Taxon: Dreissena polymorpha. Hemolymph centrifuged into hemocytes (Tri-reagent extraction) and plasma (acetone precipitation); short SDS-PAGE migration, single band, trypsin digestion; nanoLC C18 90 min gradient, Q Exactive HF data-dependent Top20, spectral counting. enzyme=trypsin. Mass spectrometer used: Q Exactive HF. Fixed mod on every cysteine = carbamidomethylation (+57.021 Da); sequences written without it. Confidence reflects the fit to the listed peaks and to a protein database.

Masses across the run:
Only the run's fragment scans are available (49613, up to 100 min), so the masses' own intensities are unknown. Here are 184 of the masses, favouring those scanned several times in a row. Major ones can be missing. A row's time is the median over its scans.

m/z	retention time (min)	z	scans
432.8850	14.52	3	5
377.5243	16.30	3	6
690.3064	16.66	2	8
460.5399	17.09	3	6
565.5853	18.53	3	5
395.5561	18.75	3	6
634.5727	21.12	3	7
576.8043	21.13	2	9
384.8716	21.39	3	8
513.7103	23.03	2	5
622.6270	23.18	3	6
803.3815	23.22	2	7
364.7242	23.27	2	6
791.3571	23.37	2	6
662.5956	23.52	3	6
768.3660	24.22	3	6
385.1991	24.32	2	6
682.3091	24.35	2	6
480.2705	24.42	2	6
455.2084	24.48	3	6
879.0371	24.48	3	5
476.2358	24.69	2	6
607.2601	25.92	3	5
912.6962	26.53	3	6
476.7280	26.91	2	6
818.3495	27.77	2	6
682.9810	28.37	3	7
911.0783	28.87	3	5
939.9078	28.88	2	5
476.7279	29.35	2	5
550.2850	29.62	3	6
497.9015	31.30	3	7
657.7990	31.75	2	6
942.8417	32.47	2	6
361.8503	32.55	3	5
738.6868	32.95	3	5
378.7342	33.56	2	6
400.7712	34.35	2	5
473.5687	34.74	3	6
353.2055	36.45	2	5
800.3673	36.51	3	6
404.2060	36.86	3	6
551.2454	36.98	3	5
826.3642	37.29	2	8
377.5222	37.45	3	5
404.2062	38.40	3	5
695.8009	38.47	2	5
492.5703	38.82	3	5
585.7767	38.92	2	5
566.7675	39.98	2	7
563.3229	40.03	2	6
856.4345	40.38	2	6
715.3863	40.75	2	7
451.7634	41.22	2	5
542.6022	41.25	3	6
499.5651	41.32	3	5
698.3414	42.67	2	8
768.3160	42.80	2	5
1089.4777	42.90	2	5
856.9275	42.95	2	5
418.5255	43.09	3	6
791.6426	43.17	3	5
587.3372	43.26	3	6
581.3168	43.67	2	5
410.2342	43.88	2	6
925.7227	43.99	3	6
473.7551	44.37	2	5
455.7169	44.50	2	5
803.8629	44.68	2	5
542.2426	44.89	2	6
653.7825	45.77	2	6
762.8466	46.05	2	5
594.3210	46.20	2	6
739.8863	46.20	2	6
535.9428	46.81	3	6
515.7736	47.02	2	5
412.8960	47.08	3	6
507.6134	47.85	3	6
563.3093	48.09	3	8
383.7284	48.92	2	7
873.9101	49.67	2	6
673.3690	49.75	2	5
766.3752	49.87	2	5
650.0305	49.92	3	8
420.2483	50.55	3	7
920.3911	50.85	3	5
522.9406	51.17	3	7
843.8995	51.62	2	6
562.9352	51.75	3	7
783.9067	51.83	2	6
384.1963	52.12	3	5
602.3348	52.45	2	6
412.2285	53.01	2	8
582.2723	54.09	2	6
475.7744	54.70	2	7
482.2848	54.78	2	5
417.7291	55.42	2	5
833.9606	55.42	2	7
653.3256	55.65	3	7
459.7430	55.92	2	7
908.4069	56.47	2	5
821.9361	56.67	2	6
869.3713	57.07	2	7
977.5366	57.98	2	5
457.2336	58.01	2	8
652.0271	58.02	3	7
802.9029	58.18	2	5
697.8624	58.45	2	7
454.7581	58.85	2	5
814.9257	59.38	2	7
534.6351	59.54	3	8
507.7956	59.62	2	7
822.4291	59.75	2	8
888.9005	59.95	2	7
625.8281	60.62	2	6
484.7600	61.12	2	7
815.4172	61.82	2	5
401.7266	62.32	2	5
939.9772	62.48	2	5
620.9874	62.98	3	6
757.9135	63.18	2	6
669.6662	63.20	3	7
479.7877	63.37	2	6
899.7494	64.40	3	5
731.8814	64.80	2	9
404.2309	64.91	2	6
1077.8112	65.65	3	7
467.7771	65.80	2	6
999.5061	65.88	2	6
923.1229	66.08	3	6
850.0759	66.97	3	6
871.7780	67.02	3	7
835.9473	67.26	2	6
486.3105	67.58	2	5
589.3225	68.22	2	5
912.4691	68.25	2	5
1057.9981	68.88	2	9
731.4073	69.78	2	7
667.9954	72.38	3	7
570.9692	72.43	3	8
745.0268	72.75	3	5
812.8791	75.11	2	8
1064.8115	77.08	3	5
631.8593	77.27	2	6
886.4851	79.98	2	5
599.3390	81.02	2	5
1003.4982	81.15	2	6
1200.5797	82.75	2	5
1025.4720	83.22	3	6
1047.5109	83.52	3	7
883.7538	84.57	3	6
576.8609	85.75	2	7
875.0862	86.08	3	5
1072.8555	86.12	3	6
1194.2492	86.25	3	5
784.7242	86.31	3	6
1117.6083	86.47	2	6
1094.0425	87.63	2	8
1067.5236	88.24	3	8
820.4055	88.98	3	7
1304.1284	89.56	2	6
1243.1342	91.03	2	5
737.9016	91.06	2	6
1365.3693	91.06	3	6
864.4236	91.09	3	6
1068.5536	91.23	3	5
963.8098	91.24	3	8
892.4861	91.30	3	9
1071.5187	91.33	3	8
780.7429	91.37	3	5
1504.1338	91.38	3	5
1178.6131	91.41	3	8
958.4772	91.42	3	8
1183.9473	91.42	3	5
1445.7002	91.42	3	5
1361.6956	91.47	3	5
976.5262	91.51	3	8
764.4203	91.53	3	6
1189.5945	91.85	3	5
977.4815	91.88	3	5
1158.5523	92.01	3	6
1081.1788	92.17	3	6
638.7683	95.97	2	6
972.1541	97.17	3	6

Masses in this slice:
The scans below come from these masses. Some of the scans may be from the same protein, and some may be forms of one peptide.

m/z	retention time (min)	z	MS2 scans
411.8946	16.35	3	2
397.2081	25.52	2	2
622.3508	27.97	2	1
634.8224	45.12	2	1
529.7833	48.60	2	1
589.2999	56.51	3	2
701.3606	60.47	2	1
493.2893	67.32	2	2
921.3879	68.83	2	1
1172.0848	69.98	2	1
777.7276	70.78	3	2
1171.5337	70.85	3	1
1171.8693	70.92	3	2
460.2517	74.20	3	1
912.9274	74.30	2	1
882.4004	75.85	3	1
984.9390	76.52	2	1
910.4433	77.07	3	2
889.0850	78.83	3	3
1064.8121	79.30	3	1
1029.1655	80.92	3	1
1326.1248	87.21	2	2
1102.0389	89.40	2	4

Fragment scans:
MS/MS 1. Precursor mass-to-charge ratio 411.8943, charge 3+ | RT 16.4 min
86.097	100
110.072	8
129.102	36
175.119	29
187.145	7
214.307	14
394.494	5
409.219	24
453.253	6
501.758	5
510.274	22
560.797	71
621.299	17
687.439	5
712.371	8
Best match: ITNKRPDSFR
P(correct): 99%
Fragment matches: y1+ = 175.119, y3+ = 409.219, y5+ = 621.299, y7++ = 453.253, y8++ = 510.274, y9++ = 560.797, y8-NH3++ = 501.758, a2+ = 187.145, Imm-L/I = 86.097

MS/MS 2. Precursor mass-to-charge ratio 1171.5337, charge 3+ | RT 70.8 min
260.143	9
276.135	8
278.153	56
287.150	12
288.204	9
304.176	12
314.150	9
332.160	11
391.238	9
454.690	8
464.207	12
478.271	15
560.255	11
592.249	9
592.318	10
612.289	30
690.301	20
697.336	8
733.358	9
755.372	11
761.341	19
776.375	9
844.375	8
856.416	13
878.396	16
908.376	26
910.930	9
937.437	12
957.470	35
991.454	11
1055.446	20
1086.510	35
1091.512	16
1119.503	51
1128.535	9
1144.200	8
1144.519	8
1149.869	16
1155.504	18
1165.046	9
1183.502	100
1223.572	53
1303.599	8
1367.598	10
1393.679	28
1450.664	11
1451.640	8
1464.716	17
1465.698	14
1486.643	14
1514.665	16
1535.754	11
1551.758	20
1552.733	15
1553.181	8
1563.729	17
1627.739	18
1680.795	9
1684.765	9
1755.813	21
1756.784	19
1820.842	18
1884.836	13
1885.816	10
Best match: FRCPESMFQPSFLGM(+15.99)ESAGIHETTYNSIMK picked at isotope +1
P(correct): 99%
Fragment matches: y2+ = 278.153, y3+ = 391.238, y4+ = 478.271, y5+ = 592.318, y6+ = 755.372, y7+ = 856.416, y8+ = 957.470, y9+ = 1086.510, y10+ = 1223.572, y10++ = 612.289, y12+ = 1393.679, y12++ = 697.336, y13+ = 1464.716, y14+ = 1551.758, y14++ = 776.375, y15+ = 1680.795, y17+ = 1884.836, y21++ = 1165.046, b2+ = 304.176, b3+ = 464.207, b5+ = 690.301, b7+ = 908.376, b7++ = 454.690, b8+ = 1055.446, b9+ = 1183.502, b9++ = 592.249, b11+ = 1367.598, b12+ = 1514.665, b13+ = 1627.739, b14+ = 1684.765, y2-H2O+ = 260.143, y17-CH4SO+ = 1820.842, b2-NH3+ = 287.150, b25-H2O++ = 1451.640, a9+ = 1155.504, precursor-CH4SO+++ = 1149.869, FQ internal = 276.135, PSF-H2O internal = 314.150, PSF internal = 332.160

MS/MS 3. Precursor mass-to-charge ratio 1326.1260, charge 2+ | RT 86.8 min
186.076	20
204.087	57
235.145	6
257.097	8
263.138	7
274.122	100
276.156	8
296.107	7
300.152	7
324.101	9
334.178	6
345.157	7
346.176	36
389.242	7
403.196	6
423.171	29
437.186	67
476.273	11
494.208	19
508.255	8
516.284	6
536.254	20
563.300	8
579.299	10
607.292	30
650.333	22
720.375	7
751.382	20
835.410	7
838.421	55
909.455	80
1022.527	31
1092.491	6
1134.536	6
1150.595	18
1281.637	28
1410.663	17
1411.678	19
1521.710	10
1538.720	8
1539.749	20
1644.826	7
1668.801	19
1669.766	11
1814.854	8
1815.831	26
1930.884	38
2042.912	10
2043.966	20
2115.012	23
Best match: LCYVALDFDQEM(+15.99)QIASTSSSLEK
P(correct): 90%
Fragment matches: y2+ = 276.156, y3+ = 389.242, y4+ = 476.273, y5+ = 563.300, y6+ = 650.333, y7+ = 751.382, y8+ = 838.421, y9+ = 909.455, y10+ = 1022.527, y11+ = 1150.595, y15+ = 1669.766, b2+ = 274.122, b3+ = 437.186, b4+ = 536.254, b5+ = 607.292, b6+ = 720.375, b7+ = 835.410, a5+ = 579.299, YV-CO internal = 235.145, YV internal = 263.138, CY-CO internal = 296.107, CY internal = 324.101, YVA internal = 334.178, CYV internal = 423.171, CYVA internal = 494.208

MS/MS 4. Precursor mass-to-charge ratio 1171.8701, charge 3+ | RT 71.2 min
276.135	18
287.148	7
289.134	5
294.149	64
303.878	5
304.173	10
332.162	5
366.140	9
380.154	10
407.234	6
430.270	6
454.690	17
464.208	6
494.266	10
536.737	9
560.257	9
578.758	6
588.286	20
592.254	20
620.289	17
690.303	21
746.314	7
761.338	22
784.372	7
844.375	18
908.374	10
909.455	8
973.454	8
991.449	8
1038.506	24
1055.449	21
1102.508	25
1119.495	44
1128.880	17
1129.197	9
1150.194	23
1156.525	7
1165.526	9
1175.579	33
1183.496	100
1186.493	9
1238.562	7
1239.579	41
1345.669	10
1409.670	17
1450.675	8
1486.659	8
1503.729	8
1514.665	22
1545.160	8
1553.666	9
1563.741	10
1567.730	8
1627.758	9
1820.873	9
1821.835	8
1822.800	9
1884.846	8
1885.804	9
Best match: FRCPESMFQPSFLGMESAGIHETTYNSIM(+15.99)K picked at isotope +2
P(correct): 99%
Fragment matches: y2+ = 294.149, y3+ = 407.234, y4+ = 494.266, y8+ = 973.454, y9+ = 1102.508, y10+ = 1239.579, y10++ = 620.289, y12+ = 1409.670, y14+ = 1567.730, y14++ = 784.372, y17+ = 1884.846, b2+ = 304.173, b3+ = 464.208, b5+ = 690.303, b7+ = 908.374, b7++ = 454.690, b8+ = 1055.449, b9+ = 1183.496, b9++ = 592.254, b12+ = 1514.665, b13+ = 1627.758, y9-CH4SO+ = 1038.506, y10-CH4SO++ = 588.286, y12-CH4SO+ = 1345.669, y21-NH3++ = 1156.525, b2-NH3+ = 287.148, a12+ = 1486.659, precursor-NH3+++ = 1165.526, FQ internal = 276.135, PSF internal = 332.162

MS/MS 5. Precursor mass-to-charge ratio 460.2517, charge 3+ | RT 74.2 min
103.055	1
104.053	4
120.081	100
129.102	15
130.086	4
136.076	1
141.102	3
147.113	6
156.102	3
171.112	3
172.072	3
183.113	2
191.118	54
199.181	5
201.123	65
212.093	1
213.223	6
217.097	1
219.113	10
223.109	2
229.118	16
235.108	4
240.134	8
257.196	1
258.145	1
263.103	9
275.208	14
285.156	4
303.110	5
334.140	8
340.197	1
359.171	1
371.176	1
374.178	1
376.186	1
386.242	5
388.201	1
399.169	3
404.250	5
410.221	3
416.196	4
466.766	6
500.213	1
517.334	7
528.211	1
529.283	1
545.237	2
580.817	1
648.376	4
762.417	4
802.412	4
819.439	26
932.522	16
Best match: AFDILGNMLEKK
P(correct): 99%
Fragment matches: y1+ = 147.113, y2+ = 275.208, y3+ = 404.250, y4+ = 517.334, y5+ = 648.376, y6+ = 762.417, y7+ = 819.439, y7++ = 410.221, y8+ = 932.522, y8++ = 466.766, y10++ = 580.817, b2+ = 219.113, b3+ = 334.140, y1-H2O+ = 129.102, y1-NH3+ = 130.086, y2-H2O+ = 257.196, y3-H2O+ = 386.242, y7-NH3+ = 802.412, a2+ = 191.118, LG internal = 171.112, GN internal = 172.072, DI-CO internal = 201.123, DI internal = 229.118, FD-CO internal = 235.108, EK-H2O internal = 240.134, EK internal = 258.145, FD internal = 263.103, LGN internal = 285.156, GNM internal = 303.110, FDI internal = 376.186, LGNM internal = 416.196, Imm-M = 104.053, Imm-F = 120.081

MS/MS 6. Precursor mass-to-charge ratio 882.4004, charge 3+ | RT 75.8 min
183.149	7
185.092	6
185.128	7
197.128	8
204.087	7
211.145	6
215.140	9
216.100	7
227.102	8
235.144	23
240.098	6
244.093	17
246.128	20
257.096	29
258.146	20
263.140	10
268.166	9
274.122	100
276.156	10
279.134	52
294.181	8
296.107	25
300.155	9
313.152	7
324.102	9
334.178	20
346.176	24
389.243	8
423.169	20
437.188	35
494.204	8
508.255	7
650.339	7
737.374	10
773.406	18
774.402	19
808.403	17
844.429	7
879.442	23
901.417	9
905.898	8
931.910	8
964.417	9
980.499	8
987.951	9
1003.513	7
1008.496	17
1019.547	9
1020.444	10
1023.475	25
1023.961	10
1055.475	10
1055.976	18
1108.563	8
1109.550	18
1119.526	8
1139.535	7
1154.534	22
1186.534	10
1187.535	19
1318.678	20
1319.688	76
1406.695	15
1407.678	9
Best match: LCYVALDFEQEMKTAASSSSLEK + a potassium ion in place of a proton (+37.956 Da) (site open)
P(correct): 90%
Fragment matches: y2+ = 276.156, y3+ = 389.243, y6+ = 650.339, y7+ = 737.374, y8+ = 808.403, y9+ = 879.442, y10+ = 980.499, y11+ = 1108.563, y19++ = 1055.475, y21++ = 1186.534, b2+ = 274.122, b3+ = 437.188, b8+ = 1020.444, y2-H2O+ = 258.146, a2+ = 246.128, YVA internal = 334.178, CYV internal = 423.169, y19++ M+1 = 1055.976

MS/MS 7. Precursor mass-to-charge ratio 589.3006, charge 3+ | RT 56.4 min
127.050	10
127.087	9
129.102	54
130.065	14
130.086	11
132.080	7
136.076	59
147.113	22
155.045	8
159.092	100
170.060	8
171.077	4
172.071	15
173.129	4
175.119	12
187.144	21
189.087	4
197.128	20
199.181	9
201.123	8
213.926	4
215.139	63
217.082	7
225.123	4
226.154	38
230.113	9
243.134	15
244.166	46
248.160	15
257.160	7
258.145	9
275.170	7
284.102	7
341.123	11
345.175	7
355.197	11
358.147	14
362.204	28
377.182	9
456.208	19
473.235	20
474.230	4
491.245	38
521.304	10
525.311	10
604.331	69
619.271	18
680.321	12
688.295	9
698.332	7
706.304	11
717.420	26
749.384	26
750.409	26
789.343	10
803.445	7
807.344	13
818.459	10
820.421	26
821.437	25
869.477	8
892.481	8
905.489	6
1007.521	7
Best match: no peptide assigned

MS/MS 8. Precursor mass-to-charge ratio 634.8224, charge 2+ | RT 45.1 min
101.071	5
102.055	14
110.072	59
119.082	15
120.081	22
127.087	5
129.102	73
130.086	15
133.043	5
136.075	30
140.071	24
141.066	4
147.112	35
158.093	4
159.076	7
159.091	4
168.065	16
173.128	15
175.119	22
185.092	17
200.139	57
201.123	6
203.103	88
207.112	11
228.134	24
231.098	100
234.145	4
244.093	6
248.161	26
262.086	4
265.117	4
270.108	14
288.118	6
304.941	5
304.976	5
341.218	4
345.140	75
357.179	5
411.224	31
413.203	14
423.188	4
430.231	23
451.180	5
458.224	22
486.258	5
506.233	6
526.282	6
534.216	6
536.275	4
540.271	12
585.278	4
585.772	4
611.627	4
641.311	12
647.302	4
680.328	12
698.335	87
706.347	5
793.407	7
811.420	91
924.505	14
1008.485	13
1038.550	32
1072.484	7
Best match: TENIIGTEYTK
P(correct): 99%
Fragment matches: y1+ = 147.112, y2+ = 248.161, y3+ = 411.224, y4+ = 540.271, y5+ = 641.311, y6+ = 698.335, y7+ = 811.420, y8+ = 924.505, y9+ = 1038.550, b2+ = 231.098, b3+ = 345.140, b4+ = 458.224, y1-H2O+ = 129.102, y1-NH3+ = 130.086, y6-H2O+ = 680.328, y7-H2O+ = 793.407, a2+ = 203.103, a4+ = 430.231, GT-H2O internal = 141.066, GT internal = 159.076, NI-CO internal = 200.139, NI internal = 228.134, EN internal = 244.093, YT internal = 265.117, GTE-H2O internal = 270.108, GTE internal = 288.118, NII internal = 341.218, ENI internal = 357.179, GTEY internal = 451.180, Imm-E = 102.055, Imm-Y = 136.075

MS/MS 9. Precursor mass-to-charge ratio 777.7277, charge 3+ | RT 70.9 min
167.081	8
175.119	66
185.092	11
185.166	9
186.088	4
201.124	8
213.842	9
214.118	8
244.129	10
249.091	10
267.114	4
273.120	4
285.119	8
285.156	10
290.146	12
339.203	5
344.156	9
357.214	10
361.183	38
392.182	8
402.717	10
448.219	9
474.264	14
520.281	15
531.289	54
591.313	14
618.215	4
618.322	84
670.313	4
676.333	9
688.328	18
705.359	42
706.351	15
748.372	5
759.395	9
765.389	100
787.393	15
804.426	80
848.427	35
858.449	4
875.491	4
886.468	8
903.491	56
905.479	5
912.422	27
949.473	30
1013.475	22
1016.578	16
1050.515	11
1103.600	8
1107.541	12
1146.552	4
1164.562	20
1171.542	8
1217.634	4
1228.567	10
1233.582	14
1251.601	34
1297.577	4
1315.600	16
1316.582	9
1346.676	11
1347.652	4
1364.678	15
Best match: KDLYANVVLSGGTTM(+15.99)FSGIADR
P(correct): 99%
Fragment matches: y1+ = 175.119, y2+ = 290.146, y3+ = 361.183, y4+ = 474.264, y5+ = 531.289, y6+ = 618.322, y7+ = 765.389, y8+ = 912.422, y9+ = 1013.475, y11+ = 1171.542, y12+ = 1228.567, y13+ = 1315.600, b2+ = 244.129, b3+ = 357.214, b4+ = 520.281, b5+ = 591.313, b6+ = 705.359, b7+ = 804.426, b7++ = 402.717, b8+ = 903.491, b9+ = 1016.578, b10+ = 1103.600, y2-NH3+ = 273.120, y3-NH3+ = 344.156, y9-CH4SO+ = 949.473, y11-CH4SO+ = 1107.541, y12-CH4SO+ = 1164.562, y13-CH4SO+ = 1251.601, y13-H2O+ = 1297.577, y14-CH4SO+ = 1364.678, b3-H2O+ = 339.203, b6-NH3+ = 688.328, b7-NH3+ = 787.393, b8-NH3+ = 886.468, b16-H2O++ = 848.427, AN internal = 186.088, LS internal = 201.124, NV internal = 214.118, TM(+15.99) internal = 249.091, ANV internal = 285.156, DLY internal = 392.182, YANV internal = 448.219

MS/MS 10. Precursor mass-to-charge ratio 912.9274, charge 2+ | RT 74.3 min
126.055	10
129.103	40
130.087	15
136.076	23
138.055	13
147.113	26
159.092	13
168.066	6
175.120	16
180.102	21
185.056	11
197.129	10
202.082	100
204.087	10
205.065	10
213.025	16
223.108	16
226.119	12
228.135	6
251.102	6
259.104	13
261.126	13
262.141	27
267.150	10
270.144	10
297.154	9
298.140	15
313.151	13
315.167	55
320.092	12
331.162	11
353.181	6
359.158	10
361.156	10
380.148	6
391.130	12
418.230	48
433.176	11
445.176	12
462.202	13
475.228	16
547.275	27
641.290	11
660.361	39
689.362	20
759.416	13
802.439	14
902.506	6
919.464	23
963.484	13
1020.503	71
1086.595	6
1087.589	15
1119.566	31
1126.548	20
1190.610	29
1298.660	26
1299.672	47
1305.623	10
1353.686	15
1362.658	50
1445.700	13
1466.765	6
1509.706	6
Best match: SNLM(+15.99)GDAVTCVLEGVDK picked at isotope +1
P(correct): 90%
Fragment matches: y1+ = 147.113, y2+ = 262.141, y4+ = 418.230, y5+ = 547.275, y6+ = 660.361, y7+ = 759.416, y8+ = 919.464, y9+ = 1020.503, y10+ = 1119.566, y11+ = 1190.610, y12+ = 1305.623, y13+ = 1362.658, y14+ = 1509.706, b2+ = 202.082, b3+ = 315.167, b4+ = 462.202, y1-H2O+ = 129.103, y1-NH3+ = 130.087, y14-CH4SO+ = 1445.700, b2-NH3+ = 185.056, b3-H2O+ = 297.154, b3-NH3+ = 298.140, b4-NH3+ = 445.176, b7-CH4SO+ = 641.290, M(+15.99)G internal = 205.065, NL internal = 228.135, LM(+15.99) internal = 261.126, M(+15.99)GD internal = 320.092, VTC internal = 361.156, M(+15.99)GDA internal = 391.130, LM(+15.99)GD internal = 433.176

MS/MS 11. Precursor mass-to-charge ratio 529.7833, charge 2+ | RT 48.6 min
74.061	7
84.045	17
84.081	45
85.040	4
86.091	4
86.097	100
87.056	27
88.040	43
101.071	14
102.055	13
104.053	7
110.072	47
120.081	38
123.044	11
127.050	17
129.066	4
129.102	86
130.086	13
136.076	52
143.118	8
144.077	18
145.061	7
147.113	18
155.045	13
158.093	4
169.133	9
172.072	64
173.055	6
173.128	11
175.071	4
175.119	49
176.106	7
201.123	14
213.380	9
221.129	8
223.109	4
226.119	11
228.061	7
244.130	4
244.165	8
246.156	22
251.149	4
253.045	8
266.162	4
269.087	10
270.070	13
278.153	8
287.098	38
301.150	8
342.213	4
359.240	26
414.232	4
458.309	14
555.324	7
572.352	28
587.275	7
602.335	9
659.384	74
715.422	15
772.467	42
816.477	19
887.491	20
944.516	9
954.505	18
Best match: NGDLSNVLAR
P(correct): 99%
Fragment matches: y1+ = 175.119, y2+ = 246.156, y3+ = 359.240, y4+ = 458.309, y5+ = 572.352, y6+ = 659.384, y7+ = 772.467, y8+ = 887.491, y9+ = 944.516, b2+ = 172.072, b3+ = 287.098, y1-NH3+ = 158.093, y3-NH3+ = 342.213, y5-NH3+ = 555.324, b2-NH3+ = 155.045, b3-H2O+ = 269.087, b3-NH3+ = 270.070, a1+ = 87.056, a2+ = 144.077, GD-CO internal = 145.061, GD internal = 173.055, LS-CO internal = 173.128, LS internal = 201.123, SNV internal = 301.150, LSNV internal = 414.232, Imm-L/I = 86.097, Imm-D = 88.040

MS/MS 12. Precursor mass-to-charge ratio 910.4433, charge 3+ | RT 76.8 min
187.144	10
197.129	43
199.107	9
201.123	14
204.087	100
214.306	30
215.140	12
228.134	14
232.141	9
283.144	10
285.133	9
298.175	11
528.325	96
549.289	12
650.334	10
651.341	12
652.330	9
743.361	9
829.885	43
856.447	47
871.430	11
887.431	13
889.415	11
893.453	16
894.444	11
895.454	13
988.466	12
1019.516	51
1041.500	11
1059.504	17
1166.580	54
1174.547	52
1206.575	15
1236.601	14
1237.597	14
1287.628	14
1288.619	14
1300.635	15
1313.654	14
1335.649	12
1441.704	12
Best match: NTREELLYFFQLDATDEDPQKR picked at isotope +1
P(correct): 95%
Fragment matches: y4+ = 528.325, y7+ = 887.431, y8+ = 988.466, y9+ = 1059.504, y10+ = 1174.547, y11+ = 1287.628, b6+ = 743.361, b7+ = 856.447, b8+ = 1019.516, b9+ = 1166.580, b10+ = 1313.654, b11+ = 1441.704, y9-H2O+ = 1041.500

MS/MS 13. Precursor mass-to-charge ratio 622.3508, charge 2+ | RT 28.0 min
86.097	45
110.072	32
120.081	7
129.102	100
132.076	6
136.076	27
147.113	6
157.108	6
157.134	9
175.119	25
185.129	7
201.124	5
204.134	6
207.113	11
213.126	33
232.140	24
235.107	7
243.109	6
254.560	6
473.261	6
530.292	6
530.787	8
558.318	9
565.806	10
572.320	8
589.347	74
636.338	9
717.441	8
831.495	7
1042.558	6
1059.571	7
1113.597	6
Best match: IANNNKPFIGR
P(correct): 98%
Fragment matches: y1+ = 175.119, y2+ = 232.140, y5+ = 589.347, y6+ = 717.441, y8++ = 473.261, y9+ = 1059.571, y9++ = 530.292, y10++ = 565.806, b2+ = 185.129, y1-H2O+ = 157.108, y5-NH3+ = 572.320, a2+ = 157.134, Imm-L/I = 86.097, Imm-F = 120.081

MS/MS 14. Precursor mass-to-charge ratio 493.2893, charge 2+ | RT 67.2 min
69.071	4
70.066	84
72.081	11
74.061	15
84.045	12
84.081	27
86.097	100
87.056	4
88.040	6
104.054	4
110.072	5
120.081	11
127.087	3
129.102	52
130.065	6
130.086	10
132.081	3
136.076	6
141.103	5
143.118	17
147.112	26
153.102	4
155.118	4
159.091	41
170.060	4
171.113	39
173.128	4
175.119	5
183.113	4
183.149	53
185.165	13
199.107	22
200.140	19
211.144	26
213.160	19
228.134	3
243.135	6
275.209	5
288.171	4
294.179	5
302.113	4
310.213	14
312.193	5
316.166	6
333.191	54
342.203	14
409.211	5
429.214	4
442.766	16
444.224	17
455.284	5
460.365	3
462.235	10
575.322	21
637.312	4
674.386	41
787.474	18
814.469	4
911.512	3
Best match: TPIVLEWK
P(correct): 99%
Fragment matches: y1+ = 147.112, y2+ = 333.191, y3+ = 462.235, y4+ = 575.322, y5+ = 674.386, y6+ = 787.474, y7++ = 442.766, b2+ = 199.107, b3+ = 312.193, y1-H2O+ = 129.102, y1-NH3+ = 130.086, y2-NH3+ = 316.166, y3-H2O+ = 444.224, b3-H2O+ = 294.179, a1+ = 74.061, a2+ = 171.113, PI-CO internal = 183.149, IV-CO internal = 185.165, PI internal = 211.144, IV internal = 213.160, LE internal = 243.135, PIV internal = 310.213, VLE internal = 342.203, LEW internal = 429.214, IVLE internal = 455.284, Imm-P = 70.066, Imm-V = 72.081, Imm-E-H2O = 84.045, Imm-K-NH3 = 84.081, Imm-L/I = 86.097, Imm-W = 159.091

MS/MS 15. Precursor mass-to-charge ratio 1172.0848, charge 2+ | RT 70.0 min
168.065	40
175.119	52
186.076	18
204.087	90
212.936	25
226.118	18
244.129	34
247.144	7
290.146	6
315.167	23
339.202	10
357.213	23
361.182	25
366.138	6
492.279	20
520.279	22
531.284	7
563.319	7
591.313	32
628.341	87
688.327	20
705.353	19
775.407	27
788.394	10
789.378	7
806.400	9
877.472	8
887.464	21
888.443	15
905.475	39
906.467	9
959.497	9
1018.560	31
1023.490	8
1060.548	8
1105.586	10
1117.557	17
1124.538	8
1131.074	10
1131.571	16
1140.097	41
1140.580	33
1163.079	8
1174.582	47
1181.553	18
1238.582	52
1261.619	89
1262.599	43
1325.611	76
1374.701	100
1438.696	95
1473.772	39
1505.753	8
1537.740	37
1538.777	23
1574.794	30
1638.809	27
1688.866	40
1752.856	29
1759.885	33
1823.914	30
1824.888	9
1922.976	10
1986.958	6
Best match: KDLYANTVLSGGTTM(+15.99)FPGIADR
P(correct): 99%
Fragment matches: y1+ = 175.119, y2+ = 290.146, y3+ = 361.182, y5+ = 531.284, y6+ = 628.341, y7+ = 775.407, y9+ = 1023.490, y10+ = 1124.538, y11+ = 1181.553, y12+ = 1238.582, y13+ = 1325.611, y14+ = 1438.696, y16+ = 1638.809, y17+ = 1752.856, y19+ = 1986.958, b2+ = 244.129, b3+ = 357.213, b4+ = 520.279, b5+ = 591.313, b6+ = 705.353, b7+ = 806.400, b8+ = 905.475, b9+ = 1018.560, b10+ = 1105.586, y9-CH4SO+ = 959.497, y11-CH4SO+ = 1117.557, y12-CH4SO+ = 1174.582, y13-CH4SO+ = 1261.619, y14-CH4SO+ = 1374.701, y15-CH4SO+ = 1473.772, y17-CH4SO+ = 1688.866, y18-CH4SO+ = 1759.885, b2-H2O+ = 226.118, b3-H2O+ = 339.202, b6-NH3+ = 688.327, b7-H2O+ = 788.394, b7-NH3+ = 789.378, b8-H2O+ = 887.464, b8-NH3+ = 888.443, a4+ = 492.279, a5+ = 563.319, a8+ = 877.472, precursor-H2O++ = 1163.079, NTV internal = 315.167

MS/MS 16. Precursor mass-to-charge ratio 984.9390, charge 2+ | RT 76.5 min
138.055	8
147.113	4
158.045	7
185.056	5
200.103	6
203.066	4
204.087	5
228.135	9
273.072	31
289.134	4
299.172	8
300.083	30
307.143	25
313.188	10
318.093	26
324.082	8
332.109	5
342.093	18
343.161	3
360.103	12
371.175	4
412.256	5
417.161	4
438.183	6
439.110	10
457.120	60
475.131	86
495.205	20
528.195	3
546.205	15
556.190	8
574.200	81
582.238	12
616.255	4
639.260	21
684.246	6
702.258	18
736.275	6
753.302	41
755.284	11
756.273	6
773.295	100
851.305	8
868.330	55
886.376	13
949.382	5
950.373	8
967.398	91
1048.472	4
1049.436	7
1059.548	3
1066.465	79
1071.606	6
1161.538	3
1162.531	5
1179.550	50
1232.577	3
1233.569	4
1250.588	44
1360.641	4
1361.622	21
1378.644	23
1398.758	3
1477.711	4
Best match: DDSDFPPIVLDNGSGMCK picked at isotope +2
P(correct): 50%
Other contenders: DDSDFPPILVDNGSGMCK picked at isotope +2 (prob. 45%)
Two adjacent residues could be the other way round.
Fragment matches (first sequence): y1+ = 147.113, y2+ = 307.143, y3+ = 438.183, y4+ = 495.205, y5+ = 582.238, y6+ = 639.260, y7+ = 753.302, y8+ = 868.330, b3+ = 318.093, y2-H2O+ = 289.134, y7-NH3+ = 736.275, y8-NH3+ = 851.305, b3-H2O+ = 300.083, a2+ = 203.066, LDN internal = 343.161

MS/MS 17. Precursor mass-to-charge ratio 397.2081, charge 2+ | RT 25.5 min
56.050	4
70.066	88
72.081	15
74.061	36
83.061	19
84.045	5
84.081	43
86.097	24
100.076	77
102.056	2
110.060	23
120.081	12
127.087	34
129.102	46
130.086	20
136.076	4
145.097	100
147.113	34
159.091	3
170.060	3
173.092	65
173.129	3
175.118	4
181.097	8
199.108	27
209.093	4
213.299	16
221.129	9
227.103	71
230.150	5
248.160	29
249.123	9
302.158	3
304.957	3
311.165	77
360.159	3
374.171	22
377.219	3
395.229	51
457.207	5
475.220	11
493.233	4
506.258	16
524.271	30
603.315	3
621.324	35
Best match: ATPEFTK
P(correct): 95%
Fragment matches: y1+ = 147.113, y2+ = 248.160, y3+ = 395.229, y4+ = 524.271, y5+ = 621.324, y5++ = 311.165, b2+ = 173.092, y1-H2O+ = 129.102, y1-NH3+ = 130.086, y2-H2O+ = 230.150, y3-H2O+ = 377.219, y4-H2O+ = 506.258, y5-H2O+ = 603.315, y5-H2O++ = 302.158, a2+ = 145.097, TP-H2O internal = 181.097, TP internal = 199.108, PE-H2O internal = 209.093, FT-CO internal = 221.129, PE internal = 227.103, FT internal = 249.123, PEF internal = 374.171, TPEF internal = 475.220, Imm-P = 70.066, Imm-T = 74.061, Imm-E-H2O = 84.045, Imm-K-NH3 = 84.081, Imm-E = 102.056, Imm-F = 120.081

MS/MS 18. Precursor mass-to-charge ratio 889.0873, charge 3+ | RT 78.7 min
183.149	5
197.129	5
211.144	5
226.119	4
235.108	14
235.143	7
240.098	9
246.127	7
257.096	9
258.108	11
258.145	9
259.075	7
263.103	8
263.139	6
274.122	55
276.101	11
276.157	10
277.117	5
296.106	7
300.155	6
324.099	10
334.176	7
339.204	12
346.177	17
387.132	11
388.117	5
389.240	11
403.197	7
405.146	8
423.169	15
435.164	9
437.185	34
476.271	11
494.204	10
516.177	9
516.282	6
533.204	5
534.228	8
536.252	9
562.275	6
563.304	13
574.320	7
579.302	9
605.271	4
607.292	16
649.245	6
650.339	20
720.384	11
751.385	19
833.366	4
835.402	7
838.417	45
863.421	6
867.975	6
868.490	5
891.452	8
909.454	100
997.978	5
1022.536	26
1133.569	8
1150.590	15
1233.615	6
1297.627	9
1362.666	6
Best match: LCYVALDFEQEM(+15.99)QIASTSSSLEK
P(correct): 99%
Fragment matches: y2+ = 276.157, y3+ = 389.240, y4+ = 476.271, y5+ = 563.304, y6+ = 650.339, y7+ = 751.385, y8+ = 838.417, y9+ = 909.454, y10+ = 1022.536, y11+ = 1150.590, y12+ = 1297.627, b2+ = 274.122, b3+ = 437.185, b4+ = 536.252, b5+ = 607.292, b7+ = 835.402, y2-H2O+ = 258.145, y11-NH3+ = 1133.569, a2+ = 246.127, DF-CO internal = 235.108, YV-CO internal = 235.143, EQ-H2O internal = 240.098, EQ internal = 258.108, DF internal = 263.103, YV internal = 263.139, M(+15.99)Q internal = 276.101, FE internal = 277.117, CY-CO internal = 296.106, ALD internal = 300.155, CY internal = 324.099, YVA internal = 334.176, QEM(+15.99)-H2O internal = 387.132, QEM(+15.99) internal = 405.146, CYV internal = 423.169, CYVA internal = 494.204, QEM(+15.99)Q internal = 533.204

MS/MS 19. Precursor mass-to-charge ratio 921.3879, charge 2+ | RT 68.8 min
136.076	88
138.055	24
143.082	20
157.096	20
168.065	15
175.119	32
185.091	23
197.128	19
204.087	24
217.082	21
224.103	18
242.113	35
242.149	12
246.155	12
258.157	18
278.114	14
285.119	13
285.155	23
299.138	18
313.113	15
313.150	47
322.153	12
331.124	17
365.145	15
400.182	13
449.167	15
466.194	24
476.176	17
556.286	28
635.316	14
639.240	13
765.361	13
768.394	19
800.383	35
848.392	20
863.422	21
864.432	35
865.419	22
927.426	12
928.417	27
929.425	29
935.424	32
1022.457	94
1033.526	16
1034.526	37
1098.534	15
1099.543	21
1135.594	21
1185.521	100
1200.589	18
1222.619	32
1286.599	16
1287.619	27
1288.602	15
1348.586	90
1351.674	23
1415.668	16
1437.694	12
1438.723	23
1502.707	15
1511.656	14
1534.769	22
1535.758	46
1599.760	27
Best match: TDGGYYYSSYEFYAR
P(correct): 99%
Fragment matches: y1+ = 175.119, y2+ = 246.155, y4+ = 556.286, y6+ = 848.392, y7+ = 935.424, y8+ = 1022.457, y9+ = 1185.521, y10+ = 1348.586, y11+ = 1511.656, b2+ = 217.082, b4+ = 331.124, b4-H2O+ = 313.113, b5-H2O+ = 476.176, b6-H2O+ = 639.240, GGY internal = 278.114, Imm-Y = 136.076

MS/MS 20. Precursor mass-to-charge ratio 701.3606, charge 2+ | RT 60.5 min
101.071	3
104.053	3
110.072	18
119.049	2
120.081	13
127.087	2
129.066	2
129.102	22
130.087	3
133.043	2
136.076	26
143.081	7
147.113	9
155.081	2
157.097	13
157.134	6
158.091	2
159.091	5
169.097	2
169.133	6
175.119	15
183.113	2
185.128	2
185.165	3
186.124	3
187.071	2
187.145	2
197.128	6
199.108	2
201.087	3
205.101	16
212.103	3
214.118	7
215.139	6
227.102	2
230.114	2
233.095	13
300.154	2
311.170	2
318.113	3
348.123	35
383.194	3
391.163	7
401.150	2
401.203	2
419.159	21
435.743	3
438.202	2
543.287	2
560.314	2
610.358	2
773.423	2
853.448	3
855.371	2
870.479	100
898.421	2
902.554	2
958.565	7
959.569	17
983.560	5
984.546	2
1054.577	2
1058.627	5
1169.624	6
Best match: TMDAIPNVNGITR
P(correct): 99%
Fragment matches: y1+ = 175.119, y5+ = 560.314, y7+ = 773.423, y8+ = 870.479, y8++ = 435.743, y9+ = 983.560, y11+ = 1169.624, b2+ = 233.095, b3+ = 348.123, b4+ = 419.159, y1-NH3+ = 158.091, y5-NH3+ = 543.287, y8-NH3+ = 853.448, b4-H2O+ = 401.150, a2+ = 205.101, a4+ = 391.163, AI-CO internal = 157.134, AI internal = 185.128, NV-CO internal = 186.124, DA internal = 187.071, IT-CO internal = 187.145, IT-H2O internal = 197.128, PN internal = 212.103, NV internal = 214.118, IT internal = 215.139, DAI internal = 300.154, PNV internal = 311.170, MDA internal = 318.113, Imm-M = 104.053

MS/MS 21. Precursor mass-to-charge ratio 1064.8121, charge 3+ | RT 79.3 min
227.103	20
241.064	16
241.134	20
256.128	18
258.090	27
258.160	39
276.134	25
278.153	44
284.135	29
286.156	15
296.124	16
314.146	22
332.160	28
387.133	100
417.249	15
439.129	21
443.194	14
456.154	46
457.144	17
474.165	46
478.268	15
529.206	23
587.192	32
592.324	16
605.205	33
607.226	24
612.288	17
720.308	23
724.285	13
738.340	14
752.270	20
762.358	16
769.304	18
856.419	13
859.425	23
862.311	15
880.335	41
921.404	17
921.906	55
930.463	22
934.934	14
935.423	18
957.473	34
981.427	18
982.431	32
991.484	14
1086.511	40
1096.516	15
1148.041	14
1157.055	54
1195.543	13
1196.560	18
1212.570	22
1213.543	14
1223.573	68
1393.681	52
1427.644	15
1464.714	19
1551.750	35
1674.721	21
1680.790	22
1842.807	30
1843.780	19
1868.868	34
Best match: CPESMFQPSFLGMESAGIHETTYNSIMK
P(correct): 98%
Fragment matches: y2+ = 278.153, y4+ = 478.268, y7+ = 856.419, y8+ = 957.473, y9+ = 1086.511, y10+ = 1223.573, y10++ = 612.288, y12+ = 1393.681, y13+ = 1464.714, y14+ = 1551.750, y15+ = 1680.790, y17+ = 1868.868, y17++ = 934.934, y18++ = 991.484, y21++ = 1157.055, b2+ = 258.090, b3+ = 387.133, b4+ = 474.165, b5+ = 605.205, b6+ = 752.270, b7+ = 880.335, y6-NH3+ = 738.340, y21-H2O++ = 1148.041, y22-NH3++ = 1212.570, b4-H2O+ = 456.154, b5-H2O+ = 587.192, b7-H2O+ = 862.311, PE internal = 227.103, FQ internal = 276.134, PSF internal = 332.160

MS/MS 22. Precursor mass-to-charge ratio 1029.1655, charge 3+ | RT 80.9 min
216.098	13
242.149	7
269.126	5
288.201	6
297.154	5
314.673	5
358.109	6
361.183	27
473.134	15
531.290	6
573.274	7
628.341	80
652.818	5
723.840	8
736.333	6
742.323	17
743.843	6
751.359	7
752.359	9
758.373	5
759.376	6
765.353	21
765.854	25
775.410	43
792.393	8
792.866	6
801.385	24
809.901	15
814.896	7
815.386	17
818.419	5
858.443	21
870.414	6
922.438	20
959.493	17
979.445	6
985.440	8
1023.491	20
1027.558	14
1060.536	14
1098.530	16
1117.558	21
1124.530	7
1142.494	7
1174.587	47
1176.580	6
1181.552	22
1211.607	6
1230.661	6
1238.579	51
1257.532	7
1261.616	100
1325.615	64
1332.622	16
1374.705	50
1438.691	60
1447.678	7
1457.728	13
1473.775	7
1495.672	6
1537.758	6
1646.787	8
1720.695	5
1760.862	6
Best match: SDIDIRKDLWSN(+0.98)VVMSGGSTM(+15.99)FPGIADR picked at isotope +1
P(correct): 55%
Other contenders: SDIDIRKDLWSNVVMSGGSTM(+15.99)FPGIADR picked at isotope +2 (prob. 5%)
The extra dalton could be deamidation or an isotope peak.
Fragment matches (first sequence): y3+ = 361.183, y5+ = 531.290, y6+ = 628.341, y6++ = 314.673, y7+ = 775.410, y8+ = 922.438, y9+ = 1023.491, y8-CH4SO+ = 858.443, y9-CH4SO+ = 959.493

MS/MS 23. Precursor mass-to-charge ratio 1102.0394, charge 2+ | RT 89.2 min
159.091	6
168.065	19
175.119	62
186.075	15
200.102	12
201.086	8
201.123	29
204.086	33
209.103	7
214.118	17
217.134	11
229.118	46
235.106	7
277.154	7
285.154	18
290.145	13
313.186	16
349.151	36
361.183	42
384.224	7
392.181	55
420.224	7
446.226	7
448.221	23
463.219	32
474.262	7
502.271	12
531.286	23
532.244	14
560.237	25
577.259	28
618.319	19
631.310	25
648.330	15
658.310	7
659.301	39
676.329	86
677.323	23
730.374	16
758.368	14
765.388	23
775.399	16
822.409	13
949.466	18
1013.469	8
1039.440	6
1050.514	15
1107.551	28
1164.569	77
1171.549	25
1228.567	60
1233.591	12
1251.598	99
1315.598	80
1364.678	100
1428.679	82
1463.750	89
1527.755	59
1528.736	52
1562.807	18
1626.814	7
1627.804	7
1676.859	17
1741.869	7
Relative to scan 9, this peptide measures about 128.10 Da lighter. The peaks in common include that scan's y4+, y5+, y6+, y7+, y9+, y11+, y12+ and y13+. Moved by the same mass: that scan's b3+ to 229.118 (b2+ here), b4+ to 392.181 (b3+ here), b5+ to 463.219 (b4+ here), b6+ to 577.259 (b5+ here), b7+ to 676.329 (b6+ here).
Best match: DLYANVVLSGGTTM(+15.99)FSGIADR
P(correct): 99%
Fragment matches: y1+ = 175.119, y2+ = 290.145, y3+ = 361.183, y4+ = 474.262, y5+ = 531.286, y6+ = 618.319, y7+ = 765.388, y9+ = 1013.469, y11+ = 1171.549, y12+ = 1228.567, y13+ = 1315.598, y14+ = 1428.679, y15+ = 1527.755, y16+ = 1626.814, b2+ = 229.118, b3+ = 392.181, b4+ = 463.219, b5+ = 577.259, b6+ = 676.329, b7+ = 775.399, y10-CH4SO+ = 1050.514, y12-CH4SO+ = 1164.569, y13-CH4SO+ = 1251.598, y14-CH4SO+ = 1364.678, y15-CH4SO+ = 1463.750, y16-CH4SO+ = 1562.807, y17-CH4SO+ = 1676.859, b5-NH3+ = 560.237, b6-NH3+ = 659.301, b7-NH3+ = 758.368, a2+ = 201.123, a6+ = 648.330, NV internal = 214.118, YA internal = 235.106, LY internal = 277.154, ANV internal = 285.154, NVV internal = 313.186, YAN internal = 349.151, ANVV internal = 384.224, YANV internal = 448.221, y16+ M+1 = 1627.804

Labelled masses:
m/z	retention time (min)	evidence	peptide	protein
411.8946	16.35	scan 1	ITNKRPDSFR	Uncharacterized protein (A0A9D4HGV9)
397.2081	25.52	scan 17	ATPEFTK	Uncharacterized protein (A0A9D4HGV9)
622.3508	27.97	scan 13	IANNNKPFIGR	Uncharacterized protein (A0A9D4HGV9)
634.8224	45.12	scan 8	TENIIGTEYTK	Uncharacterized protein (A0A9D4HGV9)
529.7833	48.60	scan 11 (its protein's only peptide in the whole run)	NGDLSNVLAR	Uncharacterized protein (A0A9D4LHV8) (rests on one peptide)
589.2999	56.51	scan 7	unknown	-
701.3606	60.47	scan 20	TMDAIPNVNGITR	Uncharacterized protein (A0A9D4HGV9)
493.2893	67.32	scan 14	TPIVLEWK	a variant or close relative of Uncharacterized protein (A0A9D4HGV9)
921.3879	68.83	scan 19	TDGGYYYSSYEFYAR	Uncharacterized protein (A0A9D4HGV9)
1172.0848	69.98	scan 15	KDLYANTVLSGGTTM(+15.99)FPGIADR	a variant or close relative of Actin (A0A9D4KZI6)
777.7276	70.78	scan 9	KDLYANVVLSGGTTM(+15.99)FSGIADR	a variant or close relative of Actin (A0A9D4KZI6)
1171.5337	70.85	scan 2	FRCPESMFQPSFLGM(+15.99)ESAGIHETTYNSIMK picked at isotope +1	a variant or close relative of Actin (A0A9D4KZI6)
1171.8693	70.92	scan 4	FRCPESMFQPSFLGMESAGIHETTYNSIM(+15.99)K picked at isotope +2	a variant or close relative of Actin (A0A9D4KZI6)
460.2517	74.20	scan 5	AFDILGNMLEKK	Uncharacterized protein (A0A9D4HGV9)
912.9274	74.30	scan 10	SNLM(+15.99)GDAVTCVLEGVDK picked at isotope +1	NTR domain-containing protein (A0A9D4DN93)
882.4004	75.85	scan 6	LCYVALDFEQEMKTAASSSSLEK, carrying a potassium ion in place of a proton (+37.956 Da) at an undetermined site	a variant or close relative of Actin (A0A9D4KZI6)
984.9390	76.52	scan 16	DDSDFPPIVLDNGSGMCK picked at isotope +2 (uncertain)	a variant or close relative of Actin (A0A9D4KZI6), if the peptide is right
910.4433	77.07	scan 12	NTREELLYFFQLDATDEDPQKR picked at isotope +1	a variant or close relative of Uncharacterized protein (A0A9D4HGV9)
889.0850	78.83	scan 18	LCYVALDFEQEM(+15.99)QIASTSSSLEK	a variant or close relative of Actin (A0A9D4KZI6)
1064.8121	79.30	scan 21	CPESMFQPSFLGMESAGIHETTYNSIMK	a variant or close relative of Actin (A0A9D4KZI6)
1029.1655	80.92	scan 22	SDIDIRKDLWSN(+0.98)VVMSGGSTM(+15.99)FPGIADR picked at isotope +1 (uncertain)	a variant or close relative of Actin (A0A9D4KZI6), if the peptide is right
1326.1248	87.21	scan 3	LCYVALDFDQEM(+15.99)QIASTSSSLEK	Actin (A0A9D4KZI6)
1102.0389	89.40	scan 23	DLYANVVLSGGTTM(+15.99)FSGIADR	a variant or close relative of Actin (A0A9D4KZI6)

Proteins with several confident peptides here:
- Scans 1, 5, 8, 12, 13, 14, 17, 19 and 20: 9 peptides of Uncharacterized protein (DPMN_059662, A0A9D4HGV9) or of its close relatives.
- Scans 2, 3, 4, 6, 9, 15, 18, 21 and 23: 8 peptides of Actin (DPMN_090930, A0A9D4KZI6) or of its close relatives. Scans 16 and 22 may belong here too.